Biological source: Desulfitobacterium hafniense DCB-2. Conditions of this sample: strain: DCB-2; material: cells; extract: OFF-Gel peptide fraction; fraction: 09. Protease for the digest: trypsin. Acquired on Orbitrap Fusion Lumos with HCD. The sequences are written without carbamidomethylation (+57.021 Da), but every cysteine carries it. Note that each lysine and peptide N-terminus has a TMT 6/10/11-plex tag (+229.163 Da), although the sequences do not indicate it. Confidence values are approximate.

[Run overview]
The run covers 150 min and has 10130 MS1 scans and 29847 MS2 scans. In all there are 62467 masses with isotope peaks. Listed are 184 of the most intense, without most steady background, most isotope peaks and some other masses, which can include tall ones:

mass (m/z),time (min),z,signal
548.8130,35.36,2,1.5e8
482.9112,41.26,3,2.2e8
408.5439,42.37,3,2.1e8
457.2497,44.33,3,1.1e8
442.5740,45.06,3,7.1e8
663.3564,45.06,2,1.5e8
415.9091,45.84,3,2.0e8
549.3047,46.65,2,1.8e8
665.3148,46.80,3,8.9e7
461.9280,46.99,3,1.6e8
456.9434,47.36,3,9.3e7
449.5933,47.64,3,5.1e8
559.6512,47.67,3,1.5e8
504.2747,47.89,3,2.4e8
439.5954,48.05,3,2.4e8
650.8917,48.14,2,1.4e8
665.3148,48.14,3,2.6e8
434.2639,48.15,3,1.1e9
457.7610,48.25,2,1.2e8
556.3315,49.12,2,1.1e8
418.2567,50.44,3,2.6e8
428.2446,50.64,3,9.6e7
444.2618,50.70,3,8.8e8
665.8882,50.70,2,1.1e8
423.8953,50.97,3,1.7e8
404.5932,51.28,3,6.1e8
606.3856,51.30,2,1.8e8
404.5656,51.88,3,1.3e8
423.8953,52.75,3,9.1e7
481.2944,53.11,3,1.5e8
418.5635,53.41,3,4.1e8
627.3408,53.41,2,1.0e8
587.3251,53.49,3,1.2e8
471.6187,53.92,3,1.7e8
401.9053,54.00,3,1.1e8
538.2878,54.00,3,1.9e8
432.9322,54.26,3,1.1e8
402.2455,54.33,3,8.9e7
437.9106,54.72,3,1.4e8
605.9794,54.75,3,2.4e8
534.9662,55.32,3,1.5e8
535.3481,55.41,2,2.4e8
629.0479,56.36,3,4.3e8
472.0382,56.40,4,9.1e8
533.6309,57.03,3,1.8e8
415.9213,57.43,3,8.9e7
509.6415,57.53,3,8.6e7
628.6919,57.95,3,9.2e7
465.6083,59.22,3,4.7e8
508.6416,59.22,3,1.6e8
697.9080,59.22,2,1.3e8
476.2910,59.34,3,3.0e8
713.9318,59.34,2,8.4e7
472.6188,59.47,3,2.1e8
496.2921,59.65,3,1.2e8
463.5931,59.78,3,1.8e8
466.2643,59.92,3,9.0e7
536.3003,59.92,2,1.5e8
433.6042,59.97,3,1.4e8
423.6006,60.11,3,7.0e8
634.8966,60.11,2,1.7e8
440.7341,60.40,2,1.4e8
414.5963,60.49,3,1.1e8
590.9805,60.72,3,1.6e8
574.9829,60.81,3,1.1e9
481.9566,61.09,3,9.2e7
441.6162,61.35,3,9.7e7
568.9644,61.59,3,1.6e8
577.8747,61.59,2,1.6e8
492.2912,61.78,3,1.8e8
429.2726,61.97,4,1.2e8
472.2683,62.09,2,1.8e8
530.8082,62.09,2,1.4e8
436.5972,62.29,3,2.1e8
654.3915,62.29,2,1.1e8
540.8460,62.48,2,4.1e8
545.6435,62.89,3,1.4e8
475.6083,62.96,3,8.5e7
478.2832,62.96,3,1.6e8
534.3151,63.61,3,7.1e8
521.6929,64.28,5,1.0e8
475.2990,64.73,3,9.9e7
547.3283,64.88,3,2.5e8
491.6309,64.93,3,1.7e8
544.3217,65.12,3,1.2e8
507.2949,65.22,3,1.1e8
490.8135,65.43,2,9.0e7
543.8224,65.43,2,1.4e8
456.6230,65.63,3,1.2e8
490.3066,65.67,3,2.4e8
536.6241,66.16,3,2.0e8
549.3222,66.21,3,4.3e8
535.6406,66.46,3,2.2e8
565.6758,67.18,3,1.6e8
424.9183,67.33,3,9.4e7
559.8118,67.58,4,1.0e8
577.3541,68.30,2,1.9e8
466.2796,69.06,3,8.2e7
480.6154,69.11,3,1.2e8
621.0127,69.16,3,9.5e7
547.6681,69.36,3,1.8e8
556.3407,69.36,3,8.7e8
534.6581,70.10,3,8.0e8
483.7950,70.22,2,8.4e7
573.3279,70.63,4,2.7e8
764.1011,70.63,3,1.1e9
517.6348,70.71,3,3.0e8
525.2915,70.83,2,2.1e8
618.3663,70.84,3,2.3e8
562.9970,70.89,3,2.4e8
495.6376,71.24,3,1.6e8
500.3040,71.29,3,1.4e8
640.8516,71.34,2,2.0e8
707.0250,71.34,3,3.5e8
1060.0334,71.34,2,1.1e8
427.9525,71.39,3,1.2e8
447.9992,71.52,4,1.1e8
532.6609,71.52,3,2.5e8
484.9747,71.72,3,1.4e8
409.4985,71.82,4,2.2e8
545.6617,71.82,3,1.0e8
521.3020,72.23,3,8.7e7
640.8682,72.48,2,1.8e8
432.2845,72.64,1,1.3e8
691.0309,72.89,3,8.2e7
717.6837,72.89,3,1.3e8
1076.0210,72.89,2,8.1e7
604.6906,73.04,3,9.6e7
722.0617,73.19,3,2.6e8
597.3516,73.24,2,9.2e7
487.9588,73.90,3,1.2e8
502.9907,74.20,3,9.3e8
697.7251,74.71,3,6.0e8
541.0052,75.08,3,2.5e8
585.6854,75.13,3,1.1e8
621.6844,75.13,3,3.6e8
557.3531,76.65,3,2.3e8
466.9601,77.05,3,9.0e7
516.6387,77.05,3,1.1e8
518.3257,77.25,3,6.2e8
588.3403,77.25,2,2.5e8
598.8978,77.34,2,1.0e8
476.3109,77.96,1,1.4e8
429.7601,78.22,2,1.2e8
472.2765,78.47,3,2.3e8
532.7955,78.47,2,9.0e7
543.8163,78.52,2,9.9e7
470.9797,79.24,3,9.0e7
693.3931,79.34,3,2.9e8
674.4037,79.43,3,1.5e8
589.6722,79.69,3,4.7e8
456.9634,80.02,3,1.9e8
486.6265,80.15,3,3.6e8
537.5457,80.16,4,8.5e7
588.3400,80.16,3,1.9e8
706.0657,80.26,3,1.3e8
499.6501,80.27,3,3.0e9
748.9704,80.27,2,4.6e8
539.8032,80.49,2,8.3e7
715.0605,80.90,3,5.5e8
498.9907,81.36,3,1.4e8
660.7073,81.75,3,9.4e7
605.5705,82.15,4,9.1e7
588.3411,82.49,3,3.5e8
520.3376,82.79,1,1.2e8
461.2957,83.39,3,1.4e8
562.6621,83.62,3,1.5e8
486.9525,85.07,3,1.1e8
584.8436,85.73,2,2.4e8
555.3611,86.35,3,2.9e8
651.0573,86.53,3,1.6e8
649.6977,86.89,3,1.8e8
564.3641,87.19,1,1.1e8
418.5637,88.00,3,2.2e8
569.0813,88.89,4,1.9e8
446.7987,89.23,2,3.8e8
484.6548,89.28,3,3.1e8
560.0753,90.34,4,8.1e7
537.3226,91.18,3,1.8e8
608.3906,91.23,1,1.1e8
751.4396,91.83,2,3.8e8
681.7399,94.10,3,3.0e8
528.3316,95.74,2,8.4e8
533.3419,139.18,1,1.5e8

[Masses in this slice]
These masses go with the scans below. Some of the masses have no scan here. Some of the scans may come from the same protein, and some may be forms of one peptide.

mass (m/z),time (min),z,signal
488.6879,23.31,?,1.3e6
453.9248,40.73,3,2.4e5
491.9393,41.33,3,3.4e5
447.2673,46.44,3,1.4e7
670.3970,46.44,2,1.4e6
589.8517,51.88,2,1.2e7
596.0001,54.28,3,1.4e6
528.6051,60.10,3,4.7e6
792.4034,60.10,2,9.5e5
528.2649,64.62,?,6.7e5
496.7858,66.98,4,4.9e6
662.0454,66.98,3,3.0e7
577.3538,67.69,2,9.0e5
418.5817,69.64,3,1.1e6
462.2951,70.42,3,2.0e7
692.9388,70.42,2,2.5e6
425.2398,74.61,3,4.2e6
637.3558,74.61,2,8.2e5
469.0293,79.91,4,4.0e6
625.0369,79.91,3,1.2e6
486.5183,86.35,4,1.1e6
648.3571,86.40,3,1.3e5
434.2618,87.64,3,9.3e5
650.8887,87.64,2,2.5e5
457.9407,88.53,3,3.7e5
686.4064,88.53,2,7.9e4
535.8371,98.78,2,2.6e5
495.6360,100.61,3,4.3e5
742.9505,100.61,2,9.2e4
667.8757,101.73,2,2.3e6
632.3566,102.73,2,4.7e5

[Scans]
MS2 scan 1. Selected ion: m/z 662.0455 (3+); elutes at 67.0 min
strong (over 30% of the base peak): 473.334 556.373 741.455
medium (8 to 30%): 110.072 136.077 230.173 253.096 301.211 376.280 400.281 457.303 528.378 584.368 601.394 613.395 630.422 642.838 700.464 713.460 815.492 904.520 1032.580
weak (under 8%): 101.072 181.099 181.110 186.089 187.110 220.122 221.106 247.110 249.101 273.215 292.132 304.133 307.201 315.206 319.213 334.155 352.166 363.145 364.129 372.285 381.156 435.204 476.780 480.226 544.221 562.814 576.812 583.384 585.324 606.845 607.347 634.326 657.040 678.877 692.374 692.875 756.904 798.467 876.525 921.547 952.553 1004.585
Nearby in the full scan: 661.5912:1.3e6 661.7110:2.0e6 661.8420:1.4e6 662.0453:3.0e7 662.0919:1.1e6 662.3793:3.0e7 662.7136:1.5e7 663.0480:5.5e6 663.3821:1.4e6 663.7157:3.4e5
Identified fragments: 376.280 y1 | 473.334 y2 | 601.394 y3 | 700.464 y4 | 815.492 y5 | 952.553 y6 | 476.780 y6++ | 301.211 b1 | 400.281 b2 | 457.303 b3 | 556.373 b4 | 613.395 b5 | 741.455 b6 | 904.520 b7 | 1032.580 b8 | 585.324 b9++ | 642.838 b10++ | 692.374 b11++ | 583.384 y3-H2O | 584.368 y3-NH3 | 798.467 y5-NH3 | 576.812 b9-NH3++ | 634.326 b10-NH3++ | 273.215 a1 | 372.285 a2 | 528.378 a4 | 713.460 a6 | 876.525 a7 | 1004.585 a8 | 186.089 internal GQ | 253.096 internal HD | 292.132 internal QY | 352.166 internal HDV | 381.156 internal QHD | 480.226 internal QHDV | 544.221 internal YQHD | 101.072 Q immonium | 110.072 H immonium | 136.077 Y immonium | 230.173 whole tag | 692.875 b11++ isotope
Rank 1: AVGVGQYQHDVQPK
Reliability: high
From: RNA binding S1 domain protein (Dhaf_1388, B8G2C6)

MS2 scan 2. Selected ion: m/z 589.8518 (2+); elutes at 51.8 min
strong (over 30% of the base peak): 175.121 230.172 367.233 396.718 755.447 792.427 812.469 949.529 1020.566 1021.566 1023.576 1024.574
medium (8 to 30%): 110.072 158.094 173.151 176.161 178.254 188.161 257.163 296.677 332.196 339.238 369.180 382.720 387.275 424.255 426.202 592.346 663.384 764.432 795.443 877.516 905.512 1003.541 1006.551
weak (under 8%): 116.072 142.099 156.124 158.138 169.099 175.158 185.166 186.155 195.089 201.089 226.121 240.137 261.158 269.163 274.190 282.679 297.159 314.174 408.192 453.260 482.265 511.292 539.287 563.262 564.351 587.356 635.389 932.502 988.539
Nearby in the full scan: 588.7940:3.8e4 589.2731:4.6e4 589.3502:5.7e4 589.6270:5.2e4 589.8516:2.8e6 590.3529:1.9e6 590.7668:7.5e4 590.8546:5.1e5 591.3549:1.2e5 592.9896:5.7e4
Identified fragments: 175.121 y1 | 274.190 y2 | 387.275 y3 | 587.356 y5 | 755.447 y7 | 812.469 y8 | 367.233 b1 | 424.255 b2 | 592.346 b4 | 296.677 b4++ | 663.384 b5 | 332.196 b5++ | 792.427 b6 | 396.718 b6++ | 905.512 b7 | 453.260 b7++ | 158.094 y1-NH3 | 257.163 y2-NH3 | 795.443 y8-NH3 | 339.238 a1 | 564.351 a4 | 635.389 a5 | 764.432 a6 | 877.516 a7 | 169.099 internal PA | 201.089 internal AE | 226.121 internal GPA | 240.137 internal PAA | 297.159 internal GPAA | 314.174 internal AEI | 369.180 internal PAAE | 482.265 internal PAAEI | 110.072 H immonium | 230.172 whole tag
Rank 1: HGPAAEIVR
Reliability: high
From: RNA binding S1 domain protein (Dhaf_1388, B8G2C6)

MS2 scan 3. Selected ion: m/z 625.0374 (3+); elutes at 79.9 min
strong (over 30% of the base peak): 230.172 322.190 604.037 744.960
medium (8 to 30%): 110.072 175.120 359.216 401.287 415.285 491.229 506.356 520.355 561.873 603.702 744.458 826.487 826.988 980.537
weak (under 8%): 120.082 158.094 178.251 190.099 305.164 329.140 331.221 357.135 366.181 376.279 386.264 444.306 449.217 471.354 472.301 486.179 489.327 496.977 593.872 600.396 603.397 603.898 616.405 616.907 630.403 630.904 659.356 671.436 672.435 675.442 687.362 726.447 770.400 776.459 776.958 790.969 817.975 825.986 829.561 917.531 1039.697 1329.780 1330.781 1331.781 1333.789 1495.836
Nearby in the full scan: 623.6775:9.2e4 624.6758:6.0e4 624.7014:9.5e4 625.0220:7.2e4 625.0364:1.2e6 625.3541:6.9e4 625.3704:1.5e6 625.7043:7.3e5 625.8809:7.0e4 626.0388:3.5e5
Identified fragments: 175.120 y1 | 322.190 y2 | 687.362 y5 | 359.216 b1 | 472.301 b2 | 829.561 b3 | 415.285 b3++ | 1039.697 b5 | 520.355 b5++ | 593.872 b6++ | 776.459 b9++ | 158.094 y1-NH3 | 305.164 y2-NH3 | 770.400 y6-CH4SO | 980.537 y8-CH4SO | 331.221 a1 | 444.306 a2 | 603.702 p-CH4SO+++ | 366.181 internal HLD | 110.072 H immonium | 120.082 F immonium | 230.172 whole tag | 776.958 b9++ isotope
Rank 1: ELKPIM(ox)HLDFR
Reliability: high
From: Nicotinate-nucleotide--dimethylbenzimidazole phosphoribosyltransferase (cobT, B8G2F3)

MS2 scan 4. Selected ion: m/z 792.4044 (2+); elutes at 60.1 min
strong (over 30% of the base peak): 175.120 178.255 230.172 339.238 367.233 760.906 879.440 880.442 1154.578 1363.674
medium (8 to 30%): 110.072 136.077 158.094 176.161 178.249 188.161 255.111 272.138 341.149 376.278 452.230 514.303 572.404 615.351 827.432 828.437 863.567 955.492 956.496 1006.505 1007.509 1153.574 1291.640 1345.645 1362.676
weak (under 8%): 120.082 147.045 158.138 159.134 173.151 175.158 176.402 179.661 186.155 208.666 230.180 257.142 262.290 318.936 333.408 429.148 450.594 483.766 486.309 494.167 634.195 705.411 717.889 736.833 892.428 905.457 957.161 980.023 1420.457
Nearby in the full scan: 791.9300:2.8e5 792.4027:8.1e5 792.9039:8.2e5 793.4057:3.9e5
Identified fragments: 175.120 y1 | 452.230 y3 | 367.233 b1 | 514.303 b2 | 615.351 b3 | 158.094 y1-NH3 | 272.138 y2-NH3 | 905.457 y7-CH4SO | 1006.505 y8-CH4SO | 1153.574 y9-CH4SO | 827.432 b5-CH4SO | 955.492 b6-CH4SO | 339.238 a1 | 486.309 a2 | 110.072 H immonium | 120.082 F immonium | 136.077 Y immonium | 230.172 whole tag | 956.496 b6-CH4SO isotope
Rank 1: HFTM(ox)EQIYNR
Reliability: high
From: HAD superfamily hydrolase-like protein (Dhaf_4177, B8FTU3)

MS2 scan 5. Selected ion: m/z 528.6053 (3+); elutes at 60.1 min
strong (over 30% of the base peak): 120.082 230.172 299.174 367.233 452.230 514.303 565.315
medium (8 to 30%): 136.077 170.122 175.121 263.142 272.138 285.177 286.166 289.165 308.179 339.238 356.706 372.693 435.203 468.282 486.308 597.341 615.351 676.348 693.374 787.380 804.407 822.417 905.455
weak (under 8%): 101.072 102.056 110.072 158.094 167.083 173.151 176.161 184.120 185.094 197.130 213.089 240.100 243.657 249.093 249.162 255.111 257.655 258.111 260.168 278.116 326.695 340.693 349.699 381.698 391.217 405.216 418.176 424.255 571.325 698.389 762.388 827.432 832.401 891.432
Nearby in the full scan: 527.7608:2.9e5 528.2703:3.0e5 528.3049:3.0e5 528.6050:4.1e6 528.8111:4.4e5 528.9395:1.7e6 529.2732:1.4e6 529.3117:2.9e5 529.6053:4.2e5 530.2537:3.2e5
Same neutral mass as scan 4, in a different charge state and at about the same time. Recurring here: that scan's b1, b2, b3, y1 and y3.
Identified fragments: 175.121 y1 | 289.165 y2 | 452.230 y3 | 565.315 y4 | 693.374 y5 | 822.417 y6 | 367.233 b1 | 184.120 b1++ | 514.303 b2 | 257.655 b2++ | 615.351 b3 | 308.179 b3++ | 762.388 b4 | 381.698 b4++ | 891.432 b5 | 158.094 y1-NH3 | 272.138 y2-NH3 | 435.203 y3-NH3 | 676.348 y5-NH3 | 804.407 y6-H2O | 905.455 y7-CH4SO | 597.341 b3-H2O | 299.174 b3-H2O++ | 698.389 b4-CH4SO | 372.693 b4-H2O++ | 827.432 b5-CH4SO | 339.238 a1 | 486.308 a2 | 240.100 internal EQ-H2O | 249.093 internal TM(ox) | 258.111 internal EQ | 278.116 internal YN | 405.216 internal QIY | 101.072 Q immonium | 102.056 E immonium | 110.072 H immonium | 120.082 F immonium | 136.077 Y immonium | 230.172 whole tag
Rank 1: HFTM(ox)EQIYNR
Reliability: high
From: HAD superfamily hydrolase-like protein (Dhaf_4177, B8FTU3)

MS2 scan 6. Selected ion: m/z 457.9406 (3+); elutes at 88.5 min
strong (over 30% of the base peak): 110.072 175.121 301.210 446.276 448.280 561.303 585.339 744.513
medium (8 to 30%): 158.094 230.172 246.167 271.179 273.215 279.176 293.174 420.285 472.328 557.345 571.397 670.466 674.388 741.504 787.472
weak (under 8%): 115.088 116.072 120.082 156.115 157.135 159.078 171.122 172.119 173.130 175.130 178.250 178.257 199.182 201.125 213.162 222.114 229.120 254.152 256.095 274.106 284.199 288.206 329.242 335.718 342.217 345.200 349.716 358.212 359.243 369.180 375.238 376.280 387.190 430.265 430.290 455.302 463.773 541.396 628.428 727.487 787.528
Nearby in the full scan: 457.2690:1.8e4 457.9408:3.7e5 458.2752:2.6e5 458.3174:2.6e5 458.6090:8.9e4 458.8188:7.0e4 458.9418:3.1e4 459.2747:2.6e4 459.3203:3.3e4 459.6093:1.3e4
Identified fragments: 175.121 y1 | 288.206 y2 | 375.238 y3 | 446.276 y4 | 561.303 y5 | 674.388 y6 | 787.472 y7 | 301.210 b1 | 448.280 b2 | 585.339 b3 | 293.174 b3++ | 349.716 b4++ | 463.773 b6++ | 158.094 y1-NH3 | 271.179 y2-NH3 | 358.212 y3-NH3 | 430.265 b2-H2O | 273.215 a1 | 420.285 a2 | 557.345 a3 | 159.078 internal AS | 173.130 internal SI-CO | 201.125 internal SI | 229.120 internal LD | 256.095 internal DAS-H2O | 274.106 internal DAS | 387.190 internal LDAS | 110.072 H immonium | 120.082 F immonium | 230.172 whole tag
Rank 1: AFHLLDASIR
Reliability: high
From: Nicotinate-nucleotide--dimethylbenzimidazole phosphoribosyltransferase (cobT, B8G2F3)

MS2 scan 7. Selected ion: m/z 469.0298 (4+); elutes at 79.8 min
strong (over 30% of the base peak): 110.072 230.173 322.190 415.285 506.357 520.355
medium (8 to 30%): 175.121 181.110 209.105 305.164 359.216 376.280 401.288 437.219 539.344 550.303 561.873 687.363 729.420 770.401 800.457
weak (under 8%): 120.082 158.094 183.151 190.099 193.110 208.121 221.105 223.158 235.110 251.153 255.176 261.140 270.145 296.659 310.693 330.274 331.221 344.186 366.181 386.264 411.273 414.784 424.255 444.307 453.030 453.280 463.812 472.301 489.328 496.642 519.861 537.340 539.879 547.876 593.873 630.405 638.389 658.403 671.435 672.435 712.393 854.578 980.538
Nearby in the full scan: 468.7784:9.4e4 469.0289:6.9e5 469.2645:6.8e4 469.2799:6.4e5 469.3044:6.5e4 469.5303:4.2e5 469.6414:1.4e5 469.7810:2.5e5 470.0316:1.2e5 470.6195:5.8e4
The same neutral mass as scan 3, in a different charge state and at about the same time. The peaks in common include that scan's b1, b2, b3++, b5++, b6++, y1, y2 and y5.
Identified fragments: 175.121 y1 | 322.190 y2 | 437.219 y3 | 550.303 y4 | 687.363 y5 | 344.186 y5++ | 359.216 b1 | 472.301 b2 | 415.285 b3++ | 463.812 b4++ | 520.355 b5++ | 593.873 b6++ | 158.094 y1-NH3 | 305.164 y2-NH3 | 770.401 y6-CH4SO | 980.538 y8-CH4SO | 331.221 a1 | 444.307 a2 | 453.030 p-CH4SO++++ | 223.158 internal HL-CO | 251.153 internal HL | 366.181 internal HLD | 110.072 H immonium | 120.082 F immonium | 230.173 whole tag | 453.280 p-CH4SO++++ isotope
Rank 1: ELKPIM(ox)HLDFR
Reliability: high
From: Nicotinate-nucleotide--dimethylbenzimidazole phosphoribosyltransferase (cobT, B8G2F3)

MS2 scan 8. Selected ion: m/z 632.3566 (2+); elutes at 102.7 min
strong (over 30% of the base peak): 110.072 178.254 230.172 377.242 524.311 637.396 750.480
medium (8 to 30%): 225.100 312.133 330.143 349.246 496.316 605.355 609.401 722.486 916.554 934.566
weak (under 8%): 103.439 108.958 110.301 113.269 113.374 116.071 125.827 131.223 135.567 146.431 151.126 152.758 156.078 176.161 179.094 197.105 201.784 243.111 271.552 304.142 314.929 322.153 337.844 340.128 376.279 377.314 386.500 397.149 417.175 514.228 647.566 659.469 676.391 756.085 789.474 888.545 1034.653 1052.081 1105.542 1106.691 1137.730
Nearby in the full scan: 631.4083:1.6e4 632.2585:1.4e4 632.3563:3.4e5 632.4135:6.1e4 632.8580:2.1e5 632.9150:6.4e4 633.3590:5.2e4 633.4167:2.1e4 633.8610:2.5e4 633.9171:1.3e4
Identified fragments: 330.143 y3 | 417.175 y4 | 514.228 y5 | 377.242 b1 | 524.311 b2 | 637.396 b3 | 750.480 b4 | 934.566 b6 | 312.133 y3-H2O | 916.554 b6-H2O | 349.246 a1 | 496.316 a2 | 609.401 a3 | 722.486 a4 | 197.105 internal SH-CO | 225.100 internal SH | 304.142 internal PSH-H2O | 322.153 internal PSH | 110.072 H immonium | 230.172 whole tag
Rank 1: FFLIPSHSS
Reliability: high
From: Nicotinate-nucleotide--dimethylbenzimidazole phosphoribosyltransferase (cobT, B8G2F3)

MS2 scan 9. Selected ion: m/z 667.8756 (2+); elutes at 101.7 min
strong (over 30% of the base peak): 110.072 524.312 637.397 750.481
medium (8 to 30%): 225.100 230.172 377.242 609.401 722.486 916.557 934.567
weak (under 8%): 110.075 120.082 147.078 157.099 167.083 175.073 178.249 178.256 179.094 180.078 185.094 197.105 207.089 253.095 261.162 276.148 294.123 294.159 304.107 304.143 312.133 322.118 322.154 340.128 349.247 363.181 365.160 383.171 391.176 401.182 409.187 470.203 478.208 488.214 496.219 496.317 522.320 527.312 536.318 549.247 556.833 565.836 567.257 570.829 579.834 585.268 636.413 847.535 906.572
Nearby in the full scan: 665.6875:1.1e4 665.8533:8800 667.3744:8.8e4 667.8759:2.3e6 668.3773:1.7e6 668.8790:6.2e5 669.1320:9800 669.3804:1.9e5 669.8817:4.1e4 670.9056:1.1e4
Against scan 8, this peptide measures about 71.04 Da heavier. Shared peaks include scan 8's b1, b2, b3, b4 and b6. Shifted by that mass: scan 8's y3 to 401.182 (y4 here), y4 to 488.214 (y5 here), y5 to 585.268 (y6 here).
Identified fragments: 401.182 y4 | 488.214 y5 | 585.268 y6 | 377.242 b1 | 524.312 b2 | 637.397 b3 | 750.481 b4 | 847.535 b5 | 934.567 b6 | 536.318 b7++ | 579.834 b8++ | 383.171 y4-H2O | 470.203 y5-H2O | 567.257 y6-H2O | 916.557 b6-H2O | 527.312 b7-H2O++ | 570.829 b8-H2O++ | 349.247 a1 | 496.317 a2 | 609.401 a3 | 722.486 a4 | 906.572 a6 | 147.078 internal SS-CO | 157.099 internal PS-CO | 167.083 internal PS-H2O | 175.073 internal SS | 185.094 internal PS | 197.105 internal SH-CO | 207.089 internal SH-H2O | 225.100 internal SH | 261.162 internal FL | 294.123 internal SHS-H2O | 304.143 internal PSH-H2O | 312.133 internal SHS | 322.154 internal PSH | 409.187 internal PSHS | 496.219 internal PSHSS | 110.072 H immonium | 120.082 F immonium | 230.172 whole tag
Rank 1: FFLIPSHSSA
Reliability: high
From: Nicotinate-nucleotide--dimethylbenzimidazole phosphoribosyltransferase (cobT, B8G2F3)

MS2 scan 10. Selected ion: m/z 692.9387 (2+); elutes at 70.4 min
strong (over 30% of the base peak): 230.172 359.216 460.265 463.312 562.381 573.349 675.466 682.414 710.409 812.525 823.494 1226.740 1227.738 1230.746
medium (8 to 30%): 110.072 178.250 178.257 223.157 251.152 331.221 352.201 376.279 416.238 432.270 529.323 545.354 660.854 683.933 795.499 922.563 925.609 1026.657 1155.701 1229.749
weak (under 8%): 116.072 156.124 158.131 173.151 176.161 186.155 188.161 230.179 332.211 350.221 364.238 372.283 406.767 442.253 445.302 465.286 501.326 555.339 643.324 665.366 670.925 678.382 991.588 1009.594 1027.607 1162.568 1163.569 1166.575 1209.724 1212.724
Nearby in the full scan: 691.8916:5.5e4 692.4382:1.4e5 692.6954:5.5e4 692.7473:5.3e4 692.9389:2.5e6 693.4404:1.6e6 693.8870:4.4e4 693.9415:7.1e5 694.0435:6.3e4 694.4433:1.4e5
Identified fragments: 376.279 y1 | 463.312 y2 | 562.381 y3 | 675.466 y4 | 812.525 y5 | 406.767 y5++ | 925.609 y6 | 1026.657 y7 | 359.216 b1 | 460.265 b2 | 573.349 b3 | 710.409 b4 | 823.494 b5 | 922.563 b6 | 1009.594 b7 | 445.302 y2-H2O | 795.499 y5-NH3 | 442.253 b2-H2O | 555.339 b3-H2O | 991.588 b7-H2O | 331.221 a1 | 432.270 a2 | 545.354 a3 | 682.414 a4 | 683.933 p-H2O++ | 223.157 internal LH-CO | 251.152 internal LH | 350.221 internal HIV | 352.201 internal TLH | 364.238 internal LHI | 465.286 internal TLHI | 110.072 H immonium | 230.172 whole tag
Rank 1: ETLHIVSK
Reliability: high
From: Aldo/keto reductase (Dhaf_2893, B8FYJ3)

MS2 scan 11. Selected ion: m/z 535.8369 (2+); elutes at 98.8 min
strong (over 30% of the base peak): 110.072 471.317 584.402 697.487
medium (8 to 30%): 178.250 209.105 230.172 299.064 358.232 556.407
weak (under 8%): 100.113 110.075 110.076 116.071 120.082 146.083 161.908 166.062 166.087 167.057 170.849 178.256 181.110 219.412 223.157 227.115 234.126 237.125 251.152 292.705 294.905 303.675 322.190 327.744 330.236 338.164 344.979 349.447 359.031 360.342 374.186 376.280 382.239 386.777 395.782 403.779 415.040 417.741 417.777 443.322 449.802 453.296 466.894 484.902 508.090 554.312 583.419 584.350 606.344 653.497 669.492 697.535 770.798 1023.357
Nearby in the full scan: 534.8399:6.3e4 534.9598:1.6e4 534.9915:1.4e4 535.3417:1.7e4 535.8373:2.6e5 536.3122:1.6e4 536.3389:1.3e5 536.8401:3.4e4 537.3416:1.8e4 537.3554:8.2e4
Identified fragments: 166.087 y1 | 237.125 y2 | 374.186 y3 | 358.232 b1 | 471.317 b2 | 584.402 b3 | 697.487 b4 | 417.777 b5++ | 453.296 b6++ | 330.236 a1 | 443.322 a2 | 556.407 a3 | 669.492 a4 | 181.110 internal HA-CO | 209.105 internal HA | 223.157 internal LH-CO | 251.152 internal LH | 322.190 internal LHA | 110.072 H immonium | 120.082 F immonium | 230.172 whole tag
Rank 1: QLLLHAF
Reliability: fairly high
From: HAD superfamily hydrolase-like protein (Dhaf_4177, B8FTU3)

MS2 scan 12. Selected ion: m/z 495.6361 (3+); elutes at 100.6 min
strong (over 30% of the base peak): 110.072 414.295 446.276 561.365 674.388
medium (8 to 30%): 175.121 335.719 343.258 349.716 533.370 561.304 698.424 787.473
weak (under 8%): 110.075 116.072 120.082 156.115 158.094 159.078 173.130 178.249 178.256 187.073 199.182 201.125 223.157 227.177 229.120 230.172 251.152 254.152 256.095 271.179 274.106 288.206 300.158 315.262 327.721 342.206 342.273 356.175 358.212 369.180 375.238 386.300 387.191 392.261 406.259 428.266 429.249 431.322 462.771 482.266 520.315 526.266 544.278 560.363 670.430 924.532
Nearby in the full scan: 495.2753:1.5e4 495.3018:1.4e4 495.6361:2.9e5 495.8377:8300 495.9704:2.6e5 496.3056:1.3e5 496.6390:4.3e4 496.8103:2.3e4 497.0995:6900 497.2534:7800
Compared with scan 6, this peptide measures about 113.09 Da heavier. Recurring here: that scan's y1, y2, y3, y4, y5, y6 and y7. Moved by the same mass, divided by the ion's charge: that scan's b1 to 414.295 (b2 here), b2 to 561.365 (b3 here), b3 to 698.424 (b4 here), b3++ to 349.716 (b4++ here), b4++ to 406.259 (b5++ here).
Identified fragments: 175.121 y1 | 288.206 y2 | 375.238 y3 | 446.276 y4 | 561.304 y5 | 674.388 y6 | 787.473 y7 | 924.532 y8 | 462.771 y8++ | 343.258 b1 | 414.295 b2 | 561.365 b3 | 698.424 b4 | 349.716 b4++ | 406.259 b5++ | 520.315 b7++ | 158.094 y1-NH3 | 271.179 y2-NH3 | 358.212 y3-NH3 | 428.266 y4-H2O | 429.249 y4-NH3 | 544.278 y5-NH3 | 315.262 a1 | 386.300 a2 | 533.370 a3 | 670.430 a4 | 159.078 internal AS | 173.130 internal SI-CO | 187.073 internal DA | 199.182 internal LL-CO | 201.125 internal SI | 223.157 internal HL-CO | 227.177 internal LL | 229.120 internal LD | 251.152 internal HL | 256.095 internal DAS-H2O | 274.106 internal DAS | 300.158 internal LDA | 342.206 internal LLD | 356.175 internal AFH | 387.191 internal LDAS | 110.072 H immonium | 120.082 F immonium | 230.172 whole tag
Rank 1: IAFHLLDASIR
Reliability: high
From: Nicotinate-nucleotide--dimethylbenzimidazole phosphoribosyltransferase (cobT, B8G2F3)

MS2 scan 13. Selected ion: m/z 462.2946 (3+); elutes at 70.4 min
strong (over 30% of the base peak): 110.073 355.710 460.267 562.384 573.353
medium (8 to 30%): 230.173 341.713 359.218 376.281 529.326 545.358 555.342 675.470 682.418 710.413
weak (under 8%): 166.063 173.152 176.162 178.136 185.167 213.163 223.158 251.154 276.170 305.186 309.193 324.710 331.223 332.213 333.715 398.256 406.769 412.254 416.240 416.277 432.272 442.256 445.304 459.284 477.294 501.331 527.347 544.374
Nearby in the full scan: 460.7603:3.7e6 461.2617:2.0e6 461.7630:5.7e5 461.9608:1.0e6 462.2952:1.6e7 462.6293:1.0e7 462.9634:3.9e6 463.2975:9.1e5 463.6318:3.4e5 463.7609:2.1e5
The same neutral mass as scan 10, at another charge and at about the same time. Recurring here: scan 10's b1, b2, b3, b4, y1, y3, y4 and y5++.
Identified fragments: 376.281 y1 | 562.384 y3 | 675.470 y4 | 406.769 y5++ | 359.218 b1 | 460.267 b2 | 573.353 b3 | 710.413 b4 | 355.710 b4++ | 412.254 b5++ | 445.304 y2-H2O | 223.158 y2-H2O++ | 544.374 y3-H2O | 398.256 y5-NH3++ | 442.256 b2-H2O | 555.342 b3-H2O | 331.223 a1 | 432.272 a2 | 545.358 a3 | 682.418 a4 | 185.167 internal IV-CO | 213.163 internal IV | 251.154 internal LH | 110.073 H immonium | 230.173 whole tag
Rank 1: ETLHIVSK
Reliability: high
From: Aldo/keto reductase (Dhaf_2893, B8FYJ3)

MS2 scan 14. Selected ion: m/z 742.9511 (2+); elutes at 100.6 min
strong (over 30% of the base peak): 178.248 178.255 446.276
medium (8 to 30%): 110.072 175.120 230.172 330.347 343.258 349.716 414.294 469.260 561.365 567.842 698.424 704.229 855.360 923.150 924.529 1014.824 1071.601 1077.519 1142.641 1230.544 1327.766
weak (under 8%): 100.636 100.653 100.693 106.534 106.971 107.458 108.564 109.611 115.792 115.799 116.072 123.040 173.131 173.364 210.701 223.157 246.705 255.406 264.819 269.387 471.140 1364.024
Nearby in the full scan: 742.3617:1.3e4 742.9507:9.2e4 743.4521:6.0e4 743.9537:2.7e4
The same neutral mass as scan 12, in a different charge state and at about the same time. Recurring here: scan 12's b1, b2, b3, b4, y1, y4 and y8.
Identified fragments: 175.120 y1 | 446.276 y4 | 924.529 y8 | 1071.601 y9 | 1142.641 y10 | 343.258 b1 | 414.294 b2 | 561.365 b3 | 698.424 b4 | 469.260 internal AFHL | 110.072 H immonium | 230.172 whole tag
Rank 1: IAFHLLDASIR
Reliability: high
From: Nicotinate-nucleotide--dimethylbenzimidazole phosphoribosyltransferase (cobT, B8G2F3)

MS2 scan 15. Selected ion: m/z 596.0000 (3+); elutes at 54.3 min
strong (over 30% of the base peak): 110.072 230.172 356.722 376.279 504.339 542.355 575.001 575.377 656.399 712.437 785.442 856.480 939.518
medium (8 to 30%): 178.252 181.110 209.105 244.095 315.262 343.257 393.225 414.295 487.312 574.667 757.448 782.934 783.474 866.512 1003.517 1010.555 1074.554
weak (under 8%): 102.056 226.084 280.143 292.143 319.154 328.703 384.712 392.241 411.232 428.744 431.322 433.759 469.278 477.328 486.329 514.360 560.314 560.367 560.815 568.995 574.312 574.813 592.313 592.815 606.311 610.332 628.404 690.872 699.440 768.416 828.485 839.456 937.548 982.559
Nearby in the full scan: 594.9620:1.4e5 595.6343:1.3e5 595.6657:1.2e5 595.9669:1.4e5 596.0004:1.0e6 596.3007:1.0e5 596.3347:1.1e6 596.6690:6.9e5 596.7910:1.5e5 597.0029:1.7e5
Identified fragments: 376.279 y1 | 504.339 y2 | 575.377 y3 | 712.437 y4 | 356.722 y4++ | 783.474 y5 | 392.241 y5++ | 343.257 b1 | 414.295 b2 | 542.355 b3 | 656.399 b4 | 785.442 b5 | 856.480 b6 | 1003.517 b7 | 1074.554 b8 | 606.311 b9++ | 486.329 y2-H2O | 487.312 y2-NH3 | 866.512 y6-CH4SO | 937.548 y7-CH4SO | 768.416 b5-NH3 | 839.456 b6-NH3 | 939.518 b7-CH4SO | 1010.555 b8-CH4SO | 315.262 a1 | 514.360 a3 | 628.404 a4 | 757.448 a5 | 828.485 a6 | 574.667 p-CH4SO+++ | 181.110 internal AH-CO | 209.105 internal AH | 226.084 internal NE-H2O | 244.095 internal NE | 280.143 internal AHA | 102.056 E immonium | 110.072 H immonium | 230.172 whole tag
Rank 1: LAQNEAM(ox)AHAQK
Reliability: high
From: Dak phosphatase (Dhaf_3837, B8FS65)

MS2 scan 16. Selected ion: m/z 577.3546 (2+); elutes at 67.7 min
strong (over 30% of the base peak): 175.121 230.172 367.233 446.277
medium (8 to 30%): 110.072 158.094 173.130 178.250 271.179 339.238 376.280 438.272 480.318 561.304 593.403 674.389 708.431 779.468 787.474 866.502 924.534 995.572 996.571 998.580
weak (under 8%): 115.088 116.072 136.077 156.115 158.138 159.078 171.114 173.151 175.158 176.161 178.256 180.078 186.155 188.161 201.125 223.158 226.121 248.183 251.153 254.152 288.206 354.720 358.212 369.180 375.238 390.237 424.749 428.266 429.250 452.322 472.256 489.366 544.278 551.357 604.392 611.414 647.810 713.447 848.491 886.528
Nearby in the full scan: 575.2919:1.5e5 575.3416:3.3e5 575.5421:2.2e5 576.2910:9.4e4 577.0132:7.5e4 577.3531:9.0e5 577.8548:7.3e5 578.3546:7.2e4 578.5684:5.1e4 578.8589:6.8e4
Compared with scan 6, the neutral mass is about 218.11 Da lighter. The peaks in common include scan 6's y1, y2, y3, y4, y5, y6 and y7. Moved by the same mass, divided by the ion's charge: that scan's b3 to 367.233 (b1 here), b6++ to 354.720 (b4++ here).
Identified fragments: 175.121 y1 | 288.206 y2 | 375.238 y3 | 446.277 y4 | 561.304 y5 | 674.389 y6 | 787.474 y7 | 367.233 b1 | 480.318 b2 | 593.403 b3 | 708.431 b4 | 354.720 b4++ | 779.468 b5 | 390.237 b5++ | 866.502 b6 | 158.094 y1-NH3 | 271.179 y2-NH3 | 358.212 y3-NH3 | 428.266 y4-H2O | 429.250 y4-NH3 | 544.278 y5-NH3 | 848.491 b6-H2O | 424.749 b6-H2O++ | 339.238 a1 | 452.322 a2 | 159.078 internal AS | 173.130 internal SI-CO | 201.125 internal SI | 110.072 H immonium | 230.172 whole tag
Rank 1: HLLDASIR
Reliability: high
From: Nicotinate-nucleotide--dimethylbenzimidazole phosphoribosyltransferase (cobT, B8G2F3)

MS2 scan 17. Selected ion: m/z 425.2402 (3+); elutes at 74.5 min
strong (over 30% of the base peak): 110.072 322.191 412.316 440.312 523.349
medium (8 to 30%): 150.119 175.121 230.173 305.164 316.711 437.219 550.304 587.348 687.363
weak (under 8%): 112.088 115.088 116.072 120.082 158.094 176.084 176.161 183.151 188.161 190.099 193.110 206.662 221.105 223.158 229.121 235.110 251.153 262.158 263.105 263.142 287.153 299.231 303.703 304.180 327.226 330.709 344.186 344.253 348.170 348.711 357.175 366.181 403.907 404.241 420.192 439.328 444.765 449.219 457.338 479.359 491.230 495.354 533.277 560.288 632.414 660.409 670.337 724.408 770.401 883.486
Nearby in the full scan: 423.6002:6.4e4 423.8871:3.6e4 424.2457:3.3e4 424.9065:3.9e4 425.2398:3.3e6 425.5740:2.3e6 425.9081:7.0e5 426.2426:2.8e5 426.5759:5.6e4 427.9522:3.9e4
Compared with scan 7, this peptide measures about 599.39 Da lighter. Recurring here: scan 7's y1, y2, y3, y4, y5 and y5++.
Identified fragments: 175.121 y1 | 322.191 y2 | 437.219 y3 | 550.304 y4 | 687.363 y5 | 344.186 y5++ | 327.226 b1 | 440.312 b2 | 587.348 b3 | 724.408 b4 | 158.094 y1-NH3 | 304.180 y2-H2O | 305.164 y2-NH3 | 420.192 y3-NH3 | 533.277 y4-NH3 | 670.337 y5-NH3 | 770.401 y6-CH4SO | 883.486 y7-CH4SO | 523.349 b3-CH4SO | 660.409 b4-CH4SO | 299.231 a1 | 412.316 a2 | 403.907 p-CH4SO+++ | 223.158 internal HL-CO | 229.121 internal LD | 235.110 internal DF-CO | 251.153 internal HL | 263.105 internal DF | 366.181 internal HLD | 110.072 H immonium | 112.088 R-NH3 immonium | 120.082 F immonium | 230.173 whole tag | 404.241 p-CH4SO+++ isotope
Rank 1: PIM(ox)HLDFR
Reliability: high
From: Nicotinate-nucleotide--dimethylbenzimidazole phosphoribosyltransferase (cobT, B8G2F3)

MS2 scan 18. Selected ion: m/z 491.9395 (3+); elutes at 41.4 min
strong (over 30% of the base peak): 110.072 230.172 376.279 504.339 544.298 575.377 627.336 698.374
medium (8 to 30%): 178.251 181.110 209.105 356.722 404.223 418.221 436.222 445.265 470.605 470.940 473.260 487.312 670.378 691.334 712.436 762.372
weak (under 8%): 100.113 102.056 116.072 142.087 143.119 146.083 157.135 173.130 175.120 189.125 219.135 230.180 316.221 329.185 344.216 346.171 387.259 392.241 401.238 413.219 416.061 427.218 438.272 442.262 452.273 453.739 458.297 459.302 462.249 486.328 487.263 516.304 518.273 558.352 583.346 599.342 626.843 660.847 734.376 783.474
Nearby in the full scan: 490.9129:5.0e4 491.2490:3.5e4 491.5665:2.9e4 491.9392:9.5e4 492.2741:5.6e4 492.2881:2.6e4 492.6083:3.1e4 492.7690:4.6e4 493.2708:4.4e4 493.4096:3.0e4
Compared with scan 15, the neutral mass is about 312.18 Da lighter. Recurring here: scan 15's y1, y2, y3, y4, y4++, y5 and y5++. Moved by the same mass: scan 15's b4 to 344.216 (b1 here), b5 to 473.260 (b2 here), b6 to 544.298 (b3 here), b7 to 691.334 (b4 here), b8 to 762.372 (b5 here).
Identified fragments: 376.279 y1 | 504.339 y2 | 575.377 y3 | 712.436 y4 | 356.722 y4++ | 783.474 y5 | 392.241 y5++ | 344.216 b1 | 473.260 b2 | 544.298 b3 | 691.334 b4 | 762.372 b5 | 486.328 y2-H2O | 487.312 y2-NH3 | 558.352 y3-NH3 | 627.336 b4-CH4SO | 698.374 b5-CH4SO | 316.221 a1 | 445.265 a2 | 516.304 a3 | 734.376 a5 | 470.605 p-CH4SO+++ | 181.110 internal AH-CO | 209.105 internal AH | 102.056 E immonium | 110.072 H immonium | 230.172 whole tag
Rank 1: NEAM(ox)AHAQK
Reliability: high
From: Dak phosphatase (Dhaf_3837, B8FS65)

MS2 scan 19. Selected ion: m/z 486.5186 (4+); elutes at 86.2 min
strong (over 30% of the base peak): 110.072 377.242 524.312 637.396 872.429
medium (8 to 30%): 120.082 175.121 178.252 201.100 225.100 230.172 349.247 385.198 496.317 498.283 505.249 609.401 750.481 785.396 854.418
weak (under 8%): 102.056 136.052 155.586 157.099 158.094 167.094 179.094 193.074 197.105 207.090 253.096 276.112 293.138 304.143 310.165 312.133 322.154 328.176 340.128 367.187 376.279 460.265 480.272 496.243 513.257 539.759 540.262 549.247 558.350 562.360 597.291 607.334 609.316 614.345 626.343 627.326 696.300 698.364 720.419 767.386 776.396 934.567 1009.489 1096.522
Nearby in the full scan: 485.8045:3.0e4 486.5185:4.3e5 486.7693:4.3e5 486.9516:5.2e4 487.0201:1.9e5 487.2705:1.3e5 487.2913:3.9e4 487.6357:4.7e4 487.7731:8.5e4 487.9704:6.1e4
Relative to scan 9, this peptide measures about 608.31 Da heavier. Shared peaks include scan 9's b1, b2, b3, b4 and b6. Moved by the same mass: that scan's y4 to 1009.489 (y9 here), y5 to 1096.522 (y10 here).
Identified fragments: 175.121 y1 | 328.176 y2 | 385.198 y3 | 498.283 y4 | 627.326 y5 | 698.364 y6 | 785.396 y7 | 872.429 y8 | 1009.489 y9 | 505.249 y9++ | 1096.522 y10 | 597.291 y11++ | 377.242 b1 | 524.312 b2 | 637.396 b3 | 750.481 b4 | 934.567 b6 | 158.094 y1-NH3 | 310.165 y2-H2O | 367.187 y3-H2O | 480.272 y4-H2O | 609.316 y5-H2O | 767.386 y7-H2O | 854.418 y8-H2O | 496.243 y9-H2O++ | 539.759 y10-H2O++ | 614.345 b9-H2O++ | 349.247 a1 | 496.317 a2 | 609.401 a3 | 197.105 internal SH-CO | 207.090 internal SH-H2O | 225.100 internal SH | 304.143 internal PSH-H2O | 312.133 internal SHS | 322.154 internal PSH | 102.056 E immonium | 110.072 H immonium | 120.082 F immonium | 230.172 whole tag | 540.262 y10-H2O++ isotope
Rank 1: FFLIPSHSSAEIGH(ox)R
Reliability: fairly high
From: Nicotinate-nucleotide--dimethylbenzimidazole phosphoribosyltransferase (cobT, B8G2F3)

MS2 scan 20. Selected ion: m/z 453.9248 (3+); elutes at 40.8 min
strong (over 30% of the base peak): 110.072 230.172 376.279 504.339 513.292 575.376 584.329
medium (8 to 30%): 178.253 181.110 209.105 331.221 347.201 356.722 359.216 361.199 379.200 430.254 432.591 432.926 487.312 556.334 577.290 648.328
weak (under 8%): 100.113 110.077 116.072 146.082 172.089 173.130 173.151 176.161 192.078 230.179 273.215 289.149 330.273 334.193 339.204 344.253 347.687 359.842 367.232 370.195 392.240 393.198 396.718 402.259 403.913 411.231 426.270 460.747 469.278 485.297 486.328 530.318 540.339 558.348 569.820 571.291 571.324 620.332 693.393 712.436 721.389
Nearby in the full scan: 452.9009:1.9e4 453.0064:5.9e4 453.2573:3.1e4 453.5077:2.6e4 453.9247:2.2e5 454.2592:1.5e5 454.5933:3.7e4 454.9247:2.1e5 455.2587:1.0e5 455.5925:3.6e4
Against scan 18, this peptide measures about 114.04 Da lighter. The peaks in common include scan 18's y1, y2, y3, y4, y4++ and y5++. Moved by the same mass: scan 18's b2 to 359.216 (b1 here), b3 to 430.254 (b2 here), b4 to 577.290 (b3 here), b5 to 648.328 (b4 here).
Identified fragments: 376.279 y1 | 504.339 y2 | 575.376 y3 | 712.436 y4 | 356.722 y4++ | 392.240 y5++ | 359.216 b1 | 430.254 b2 | 577.290 b3 | 648.328 b4 | 393.198 b5++ | 486.328 y2-H2O | 487.312 y2-NH3 | 558.348 y3-NH3 | 513.292 b3-CH4SO | 584.329 b4-CH4SO | 721.389 b5-CH4SO | 331.221 a1 | 402.259 a2 | 620.332 a4 | 432.591 p-CH4SO+++ | 181.110 internal AH-CO | 209.105 internal AH | 110.072 H immonium | 230.172 whole tag | 432.926 p-CH4SO+++ isotope
Rank 1: EAM(ox)AHAQK
Reliability: high
From: Dak phosphatase (Dhaf_3837, B8FS65)

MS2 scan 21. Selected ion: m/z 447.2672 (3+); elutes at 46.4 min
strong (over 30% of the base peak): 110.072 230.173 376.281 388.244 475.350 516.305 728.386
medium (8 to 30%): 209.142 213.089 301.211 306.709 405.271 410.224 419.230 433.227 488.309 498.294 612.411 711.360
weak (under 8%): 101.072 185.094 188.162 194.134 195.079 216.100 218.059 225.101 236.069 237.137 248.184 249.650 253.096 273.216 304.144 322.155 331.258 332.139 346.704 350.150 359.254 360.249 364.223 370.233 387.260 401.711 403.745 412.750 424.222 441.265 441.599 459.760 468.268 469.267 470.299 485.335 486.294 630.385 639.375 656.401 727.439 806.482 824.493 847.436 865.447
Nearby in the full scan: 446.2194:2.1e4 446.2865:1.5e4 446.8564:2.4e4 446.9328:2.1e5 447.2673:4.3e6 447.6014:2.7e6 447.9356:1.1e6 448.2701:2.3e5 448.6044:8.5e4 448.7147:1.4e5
Identified fragments: 376.281 y1 | 475.350 y2 | 612.411 y3 | 306.709 y3++ | 727.439 y4 | 364.223 y4++ | 824.493 y5 | 412.750 y5++ | 301.211 b1 | 388.244 b2 | 516.305 b3 | 728.386 b5 | 865.447 b6 | 433.227 b6++ | 359.254 y1-NH3 | 806.482 y5-H2O | 403.745 y5-H2O++ | 468.268 y6-NH3++ | 370.233 b2-H2O | 498.294 b3-H2O | 711.360 b5-NH3 | 847.436 b6-H2O | 424.222 b6-H2O++ | 273.216 a1 | 360.249 a2 | 488.309 a3 | 441.265 p-H2O+++ | 185.094 internal PD-CO | 209.142 internal HV-CO | 213.089 internal PD | 216.100 internal SQ | 225.101 internal DH-CO | 237.137 internal HV | 253.096 internal DH | 350.150 internal PDH | 101.072 Q immonium | 110.072 H immonium | 230.173 whole tag | 441.599 p-H2O+++ isotope
Rank 1: ASQPDHVK
Reliability: high
From: Aldo/keto reductase (Dhaf_2893, B8FYJ3)

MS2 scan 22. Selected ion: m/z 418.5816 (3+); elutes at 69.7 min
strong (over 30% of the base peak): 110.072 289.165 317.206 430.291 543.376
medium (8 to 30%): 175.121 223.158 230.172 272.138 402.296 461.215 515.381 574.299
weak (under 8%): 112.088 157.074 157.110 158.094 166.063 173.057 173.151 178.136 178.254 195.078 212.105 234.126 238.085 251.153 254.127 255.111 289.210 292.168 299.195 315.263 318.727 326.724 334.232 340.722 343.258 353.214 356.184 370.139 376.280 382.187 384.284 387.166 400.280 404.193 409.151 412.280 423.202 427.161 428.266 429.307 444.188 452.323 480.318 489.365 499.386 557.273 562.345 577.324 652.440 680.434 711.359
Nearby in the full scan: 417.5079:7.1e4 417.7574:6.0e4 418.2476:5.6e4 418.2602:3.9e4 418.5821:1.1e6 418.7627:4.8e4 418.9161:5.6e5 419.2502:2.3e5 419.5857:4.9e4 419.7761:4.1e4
Identified fragments: 175.121 y1 | 289.165 y2 | 404.193 y3 | 461.215 y4 | 574.299 y5 | 711.359 y6 | 356.184 y6++ | 317.206 b1 | 430.291 b2 | 543.376 b3 | 680.434 b4 | 340.722 b4++ | 157.110 y1-H2O | 158.094 y1-NH3 | 272.138 y2-NH3 | 387.166 y3-NH3 | 444.188 y4-NH3 | 557.273 y5-NH3 | 412.280 b2-H2O | 289.210 a1 | 402.296 a2 | 515.381 a3 | 652.440 a4 | 173.057 internal GD | 223.158 internal LH-CO | 251.153 internal LH | 423.202 internal HIGD | 110.072 H immonium | 112.088 R-NH3 immonium | 230.172 whole tag
Rank 1: SILHIGDNR
Reliability: high
From: HAD superfamily hydrolase-like protein (Dhaf_4177, B8FTU3)

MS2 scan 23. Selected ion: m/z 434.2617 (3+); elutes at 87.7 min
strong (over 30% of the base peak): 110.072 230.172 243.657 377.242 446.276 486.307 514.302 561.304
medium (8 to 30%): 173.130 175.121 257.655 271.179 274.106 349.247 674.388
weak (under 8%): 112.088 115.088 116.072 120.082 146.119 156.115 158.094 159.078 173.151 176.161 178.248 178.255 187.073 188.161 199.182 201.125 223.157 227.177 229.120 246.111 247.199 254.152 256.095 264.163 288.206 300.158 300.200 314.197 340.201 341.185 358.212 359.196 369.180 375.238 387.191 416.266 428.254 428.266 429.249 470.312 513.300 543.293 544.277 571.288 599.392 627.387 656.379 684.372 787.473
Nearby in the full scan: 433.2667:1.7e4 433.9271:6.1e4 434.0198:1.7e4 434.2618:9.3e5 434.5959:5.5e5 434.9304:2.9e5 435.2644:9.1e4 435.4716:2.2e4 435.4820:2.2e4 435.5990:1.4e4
Relative to scan 6, this peptide measures about 71.04 Da lighter. Shared peaks include that scan's y1, y2, y3, y4, y5, y6 and y7. Shifted by that mass, divided by the ion's charge: scan 6's b2 to 377.242 (b1 here), b3 to 514.302 (b2 here), b3++ to 257.655 (b2++ here), b4++ to 314.197 (b3++ here), b6++ to 428.254 (b5++ here).
Identified fragments: 175.121 y1 | 288.206 y2 | 375.238 y3 | 446.276 y4 | 561.304 y5 | 674.388 y6 | 787.473 y7 | 377.242 b1 | 514.302 b2 | 257.655 b2++ | 627.387 b3 | 314.197 b3++ | 428.254 b5++ | 158.094 y1-NH3 | 271.179 y2-NH3 | 358.212 y3-NH3 | 428.266 y4-H2O | 429.249 y4-NH3 | 543.293 y5-H2O | 544.277 y5-NH3 | 656.379 y6-H2O | 349.247 a1 | 486.307 a2 | 599.392 a3 | 159.078 internal AS | 173.130 internal SI-CO | 187.073 internal DA | 199.182 internal LL-CO | 201.125 internal SI | 227.177 internal LL | 229.120 internal LD | 256.095 internal DAS-H2O | 274.106 internal DAS | 300.158 internal LDA | 387.191 internal LDAS | 110.072 H immonium | 112.088 R-NH3 immonium | 120.082 F immonium | 230.172 whole tag
Rank 1: FHLLDASIR
Reliability: high
From: Nicotinate-nucleotide--dimethylbenzimidazole phosphoribosyltransferase (cobT, B8G2F3)

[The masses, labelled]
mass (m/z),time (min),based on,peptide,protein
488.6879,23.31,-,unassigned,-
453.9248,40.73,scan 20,EAM(ox)AHAQK,Dak phosphatase (B8FS65)
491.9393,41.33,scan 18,NEAM(ox)AHAQK,Dak phosphatase (B8FS65)
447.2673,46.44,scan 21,ASQPDHVK,Aldo/keto reductase (B8FYJ3)
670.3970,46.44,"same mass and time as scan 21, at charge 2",ASQPDHVK,Aldo/keto reductase (B8FYJ3)
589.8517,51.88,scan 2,HGPAAEIVR,RNA binding S1 domain protein (B8G2C6)
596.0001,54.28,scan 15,LAQNEAM(ox)AHAQK,Dak phosphatase (B8FS65)
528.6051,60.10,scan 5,HFTM(ox)EQIYNR,HAD superfamily hydrolase-like protein (B8FTU3)
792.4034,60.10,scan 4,HFTM(ox)EQIYNR,HAD superfamily hydrolase-like protein (B8FTU3)
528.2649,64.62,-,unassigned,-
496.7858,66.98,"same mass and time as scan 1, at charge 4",AVGVGQYQHDVQPK,RNA binding S1 domain protein (B8G2C6)
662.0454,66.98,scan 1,AVGVGQYQHDVQPK,RNA binding S1 domain protein (B8G2C6)
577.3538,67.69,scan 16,HLLDASIR,cobT
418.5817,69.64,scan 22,SILHIGDNR,HAD superfamily hydrolase-like protein (B8FTU3)
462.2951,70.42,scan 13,ETLHIVSK,Aldo/keto reductase (B8FYJ3)
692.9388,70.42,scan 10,ETLHIVSK,Aldo/keto reductase (B8FYJ3)
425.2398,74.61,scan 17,PIM(ox)HLDFR,cobT
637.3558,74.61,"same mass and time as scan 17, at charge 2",PIM(ox)HLDFR,cobT
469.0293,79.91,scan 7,ELKPIM(ox)HLDFR,cobT
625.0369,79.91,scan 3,ELKPIM(ox)HLDFR,cobT
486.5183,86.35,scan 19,FFLIPSHSSAEIGH(ox)R,cobT
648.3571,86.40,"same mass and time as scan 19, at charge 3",FFLIPSHSSAEIGH(ox)R,cobT
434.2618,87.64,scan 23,FHLLDASIR,cobT
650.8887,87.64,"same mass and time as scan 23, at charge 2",FHLLDASIR,cobT
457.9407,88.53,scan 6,AFHLLDASIR,cobT
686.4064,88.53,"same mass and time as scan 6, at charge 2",AFHLLDASIR,cobT
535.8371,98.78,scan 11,QLLLHAF,HAD superfamily hydrolase-like protein (B8FTU3)
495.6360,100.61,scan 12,IAFHLLDASIR,cobT
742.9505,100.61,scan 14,IAFHLLDASIR,cobT
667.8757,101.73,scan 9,FFLIPSHSSA,cobT
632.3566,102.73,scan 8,FFLIPSHSS,cobT

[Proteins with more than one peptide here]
- Scans 1 and 2: 2 peptides of RNA binding S1 domain protein (Dhaf_1388, B8G2C6). These scans cover residues 253-261 and 450-463 of its 721 residues.
- Scans 3, 6, 7, 8, 9, 12, 14, 16, 17, 19 and 23: 9 peptides of Nicotinate-nucleotide--dimethylbenzimidazole phosphoribosyltransferase (cobT, B8G2F3). These scans cover residues 301-315, 322-332 and 341-351 of its 368 residues.
- Scans 4, 5, 11 and 22: 3 peptides of HAD superfamily hydrolase-like protein (Dhaf_4177, B8FTU3). These scans cover residues 195-204, 306-314 and 482-488 of its 719 residues.
- Scans 10, 13 and 21: 2 peptides of Aldo/keto reductase (Dhaf_2893, B8FYJ3). These scans cover residues 78-85 and 248-255 of its 289 residues.
- Scans 15, 18 and 20: 3 peptides of Dak phosphatase (Dhaf_3837, B8FS65). These scans cover residues 307-318 of its 560 residues.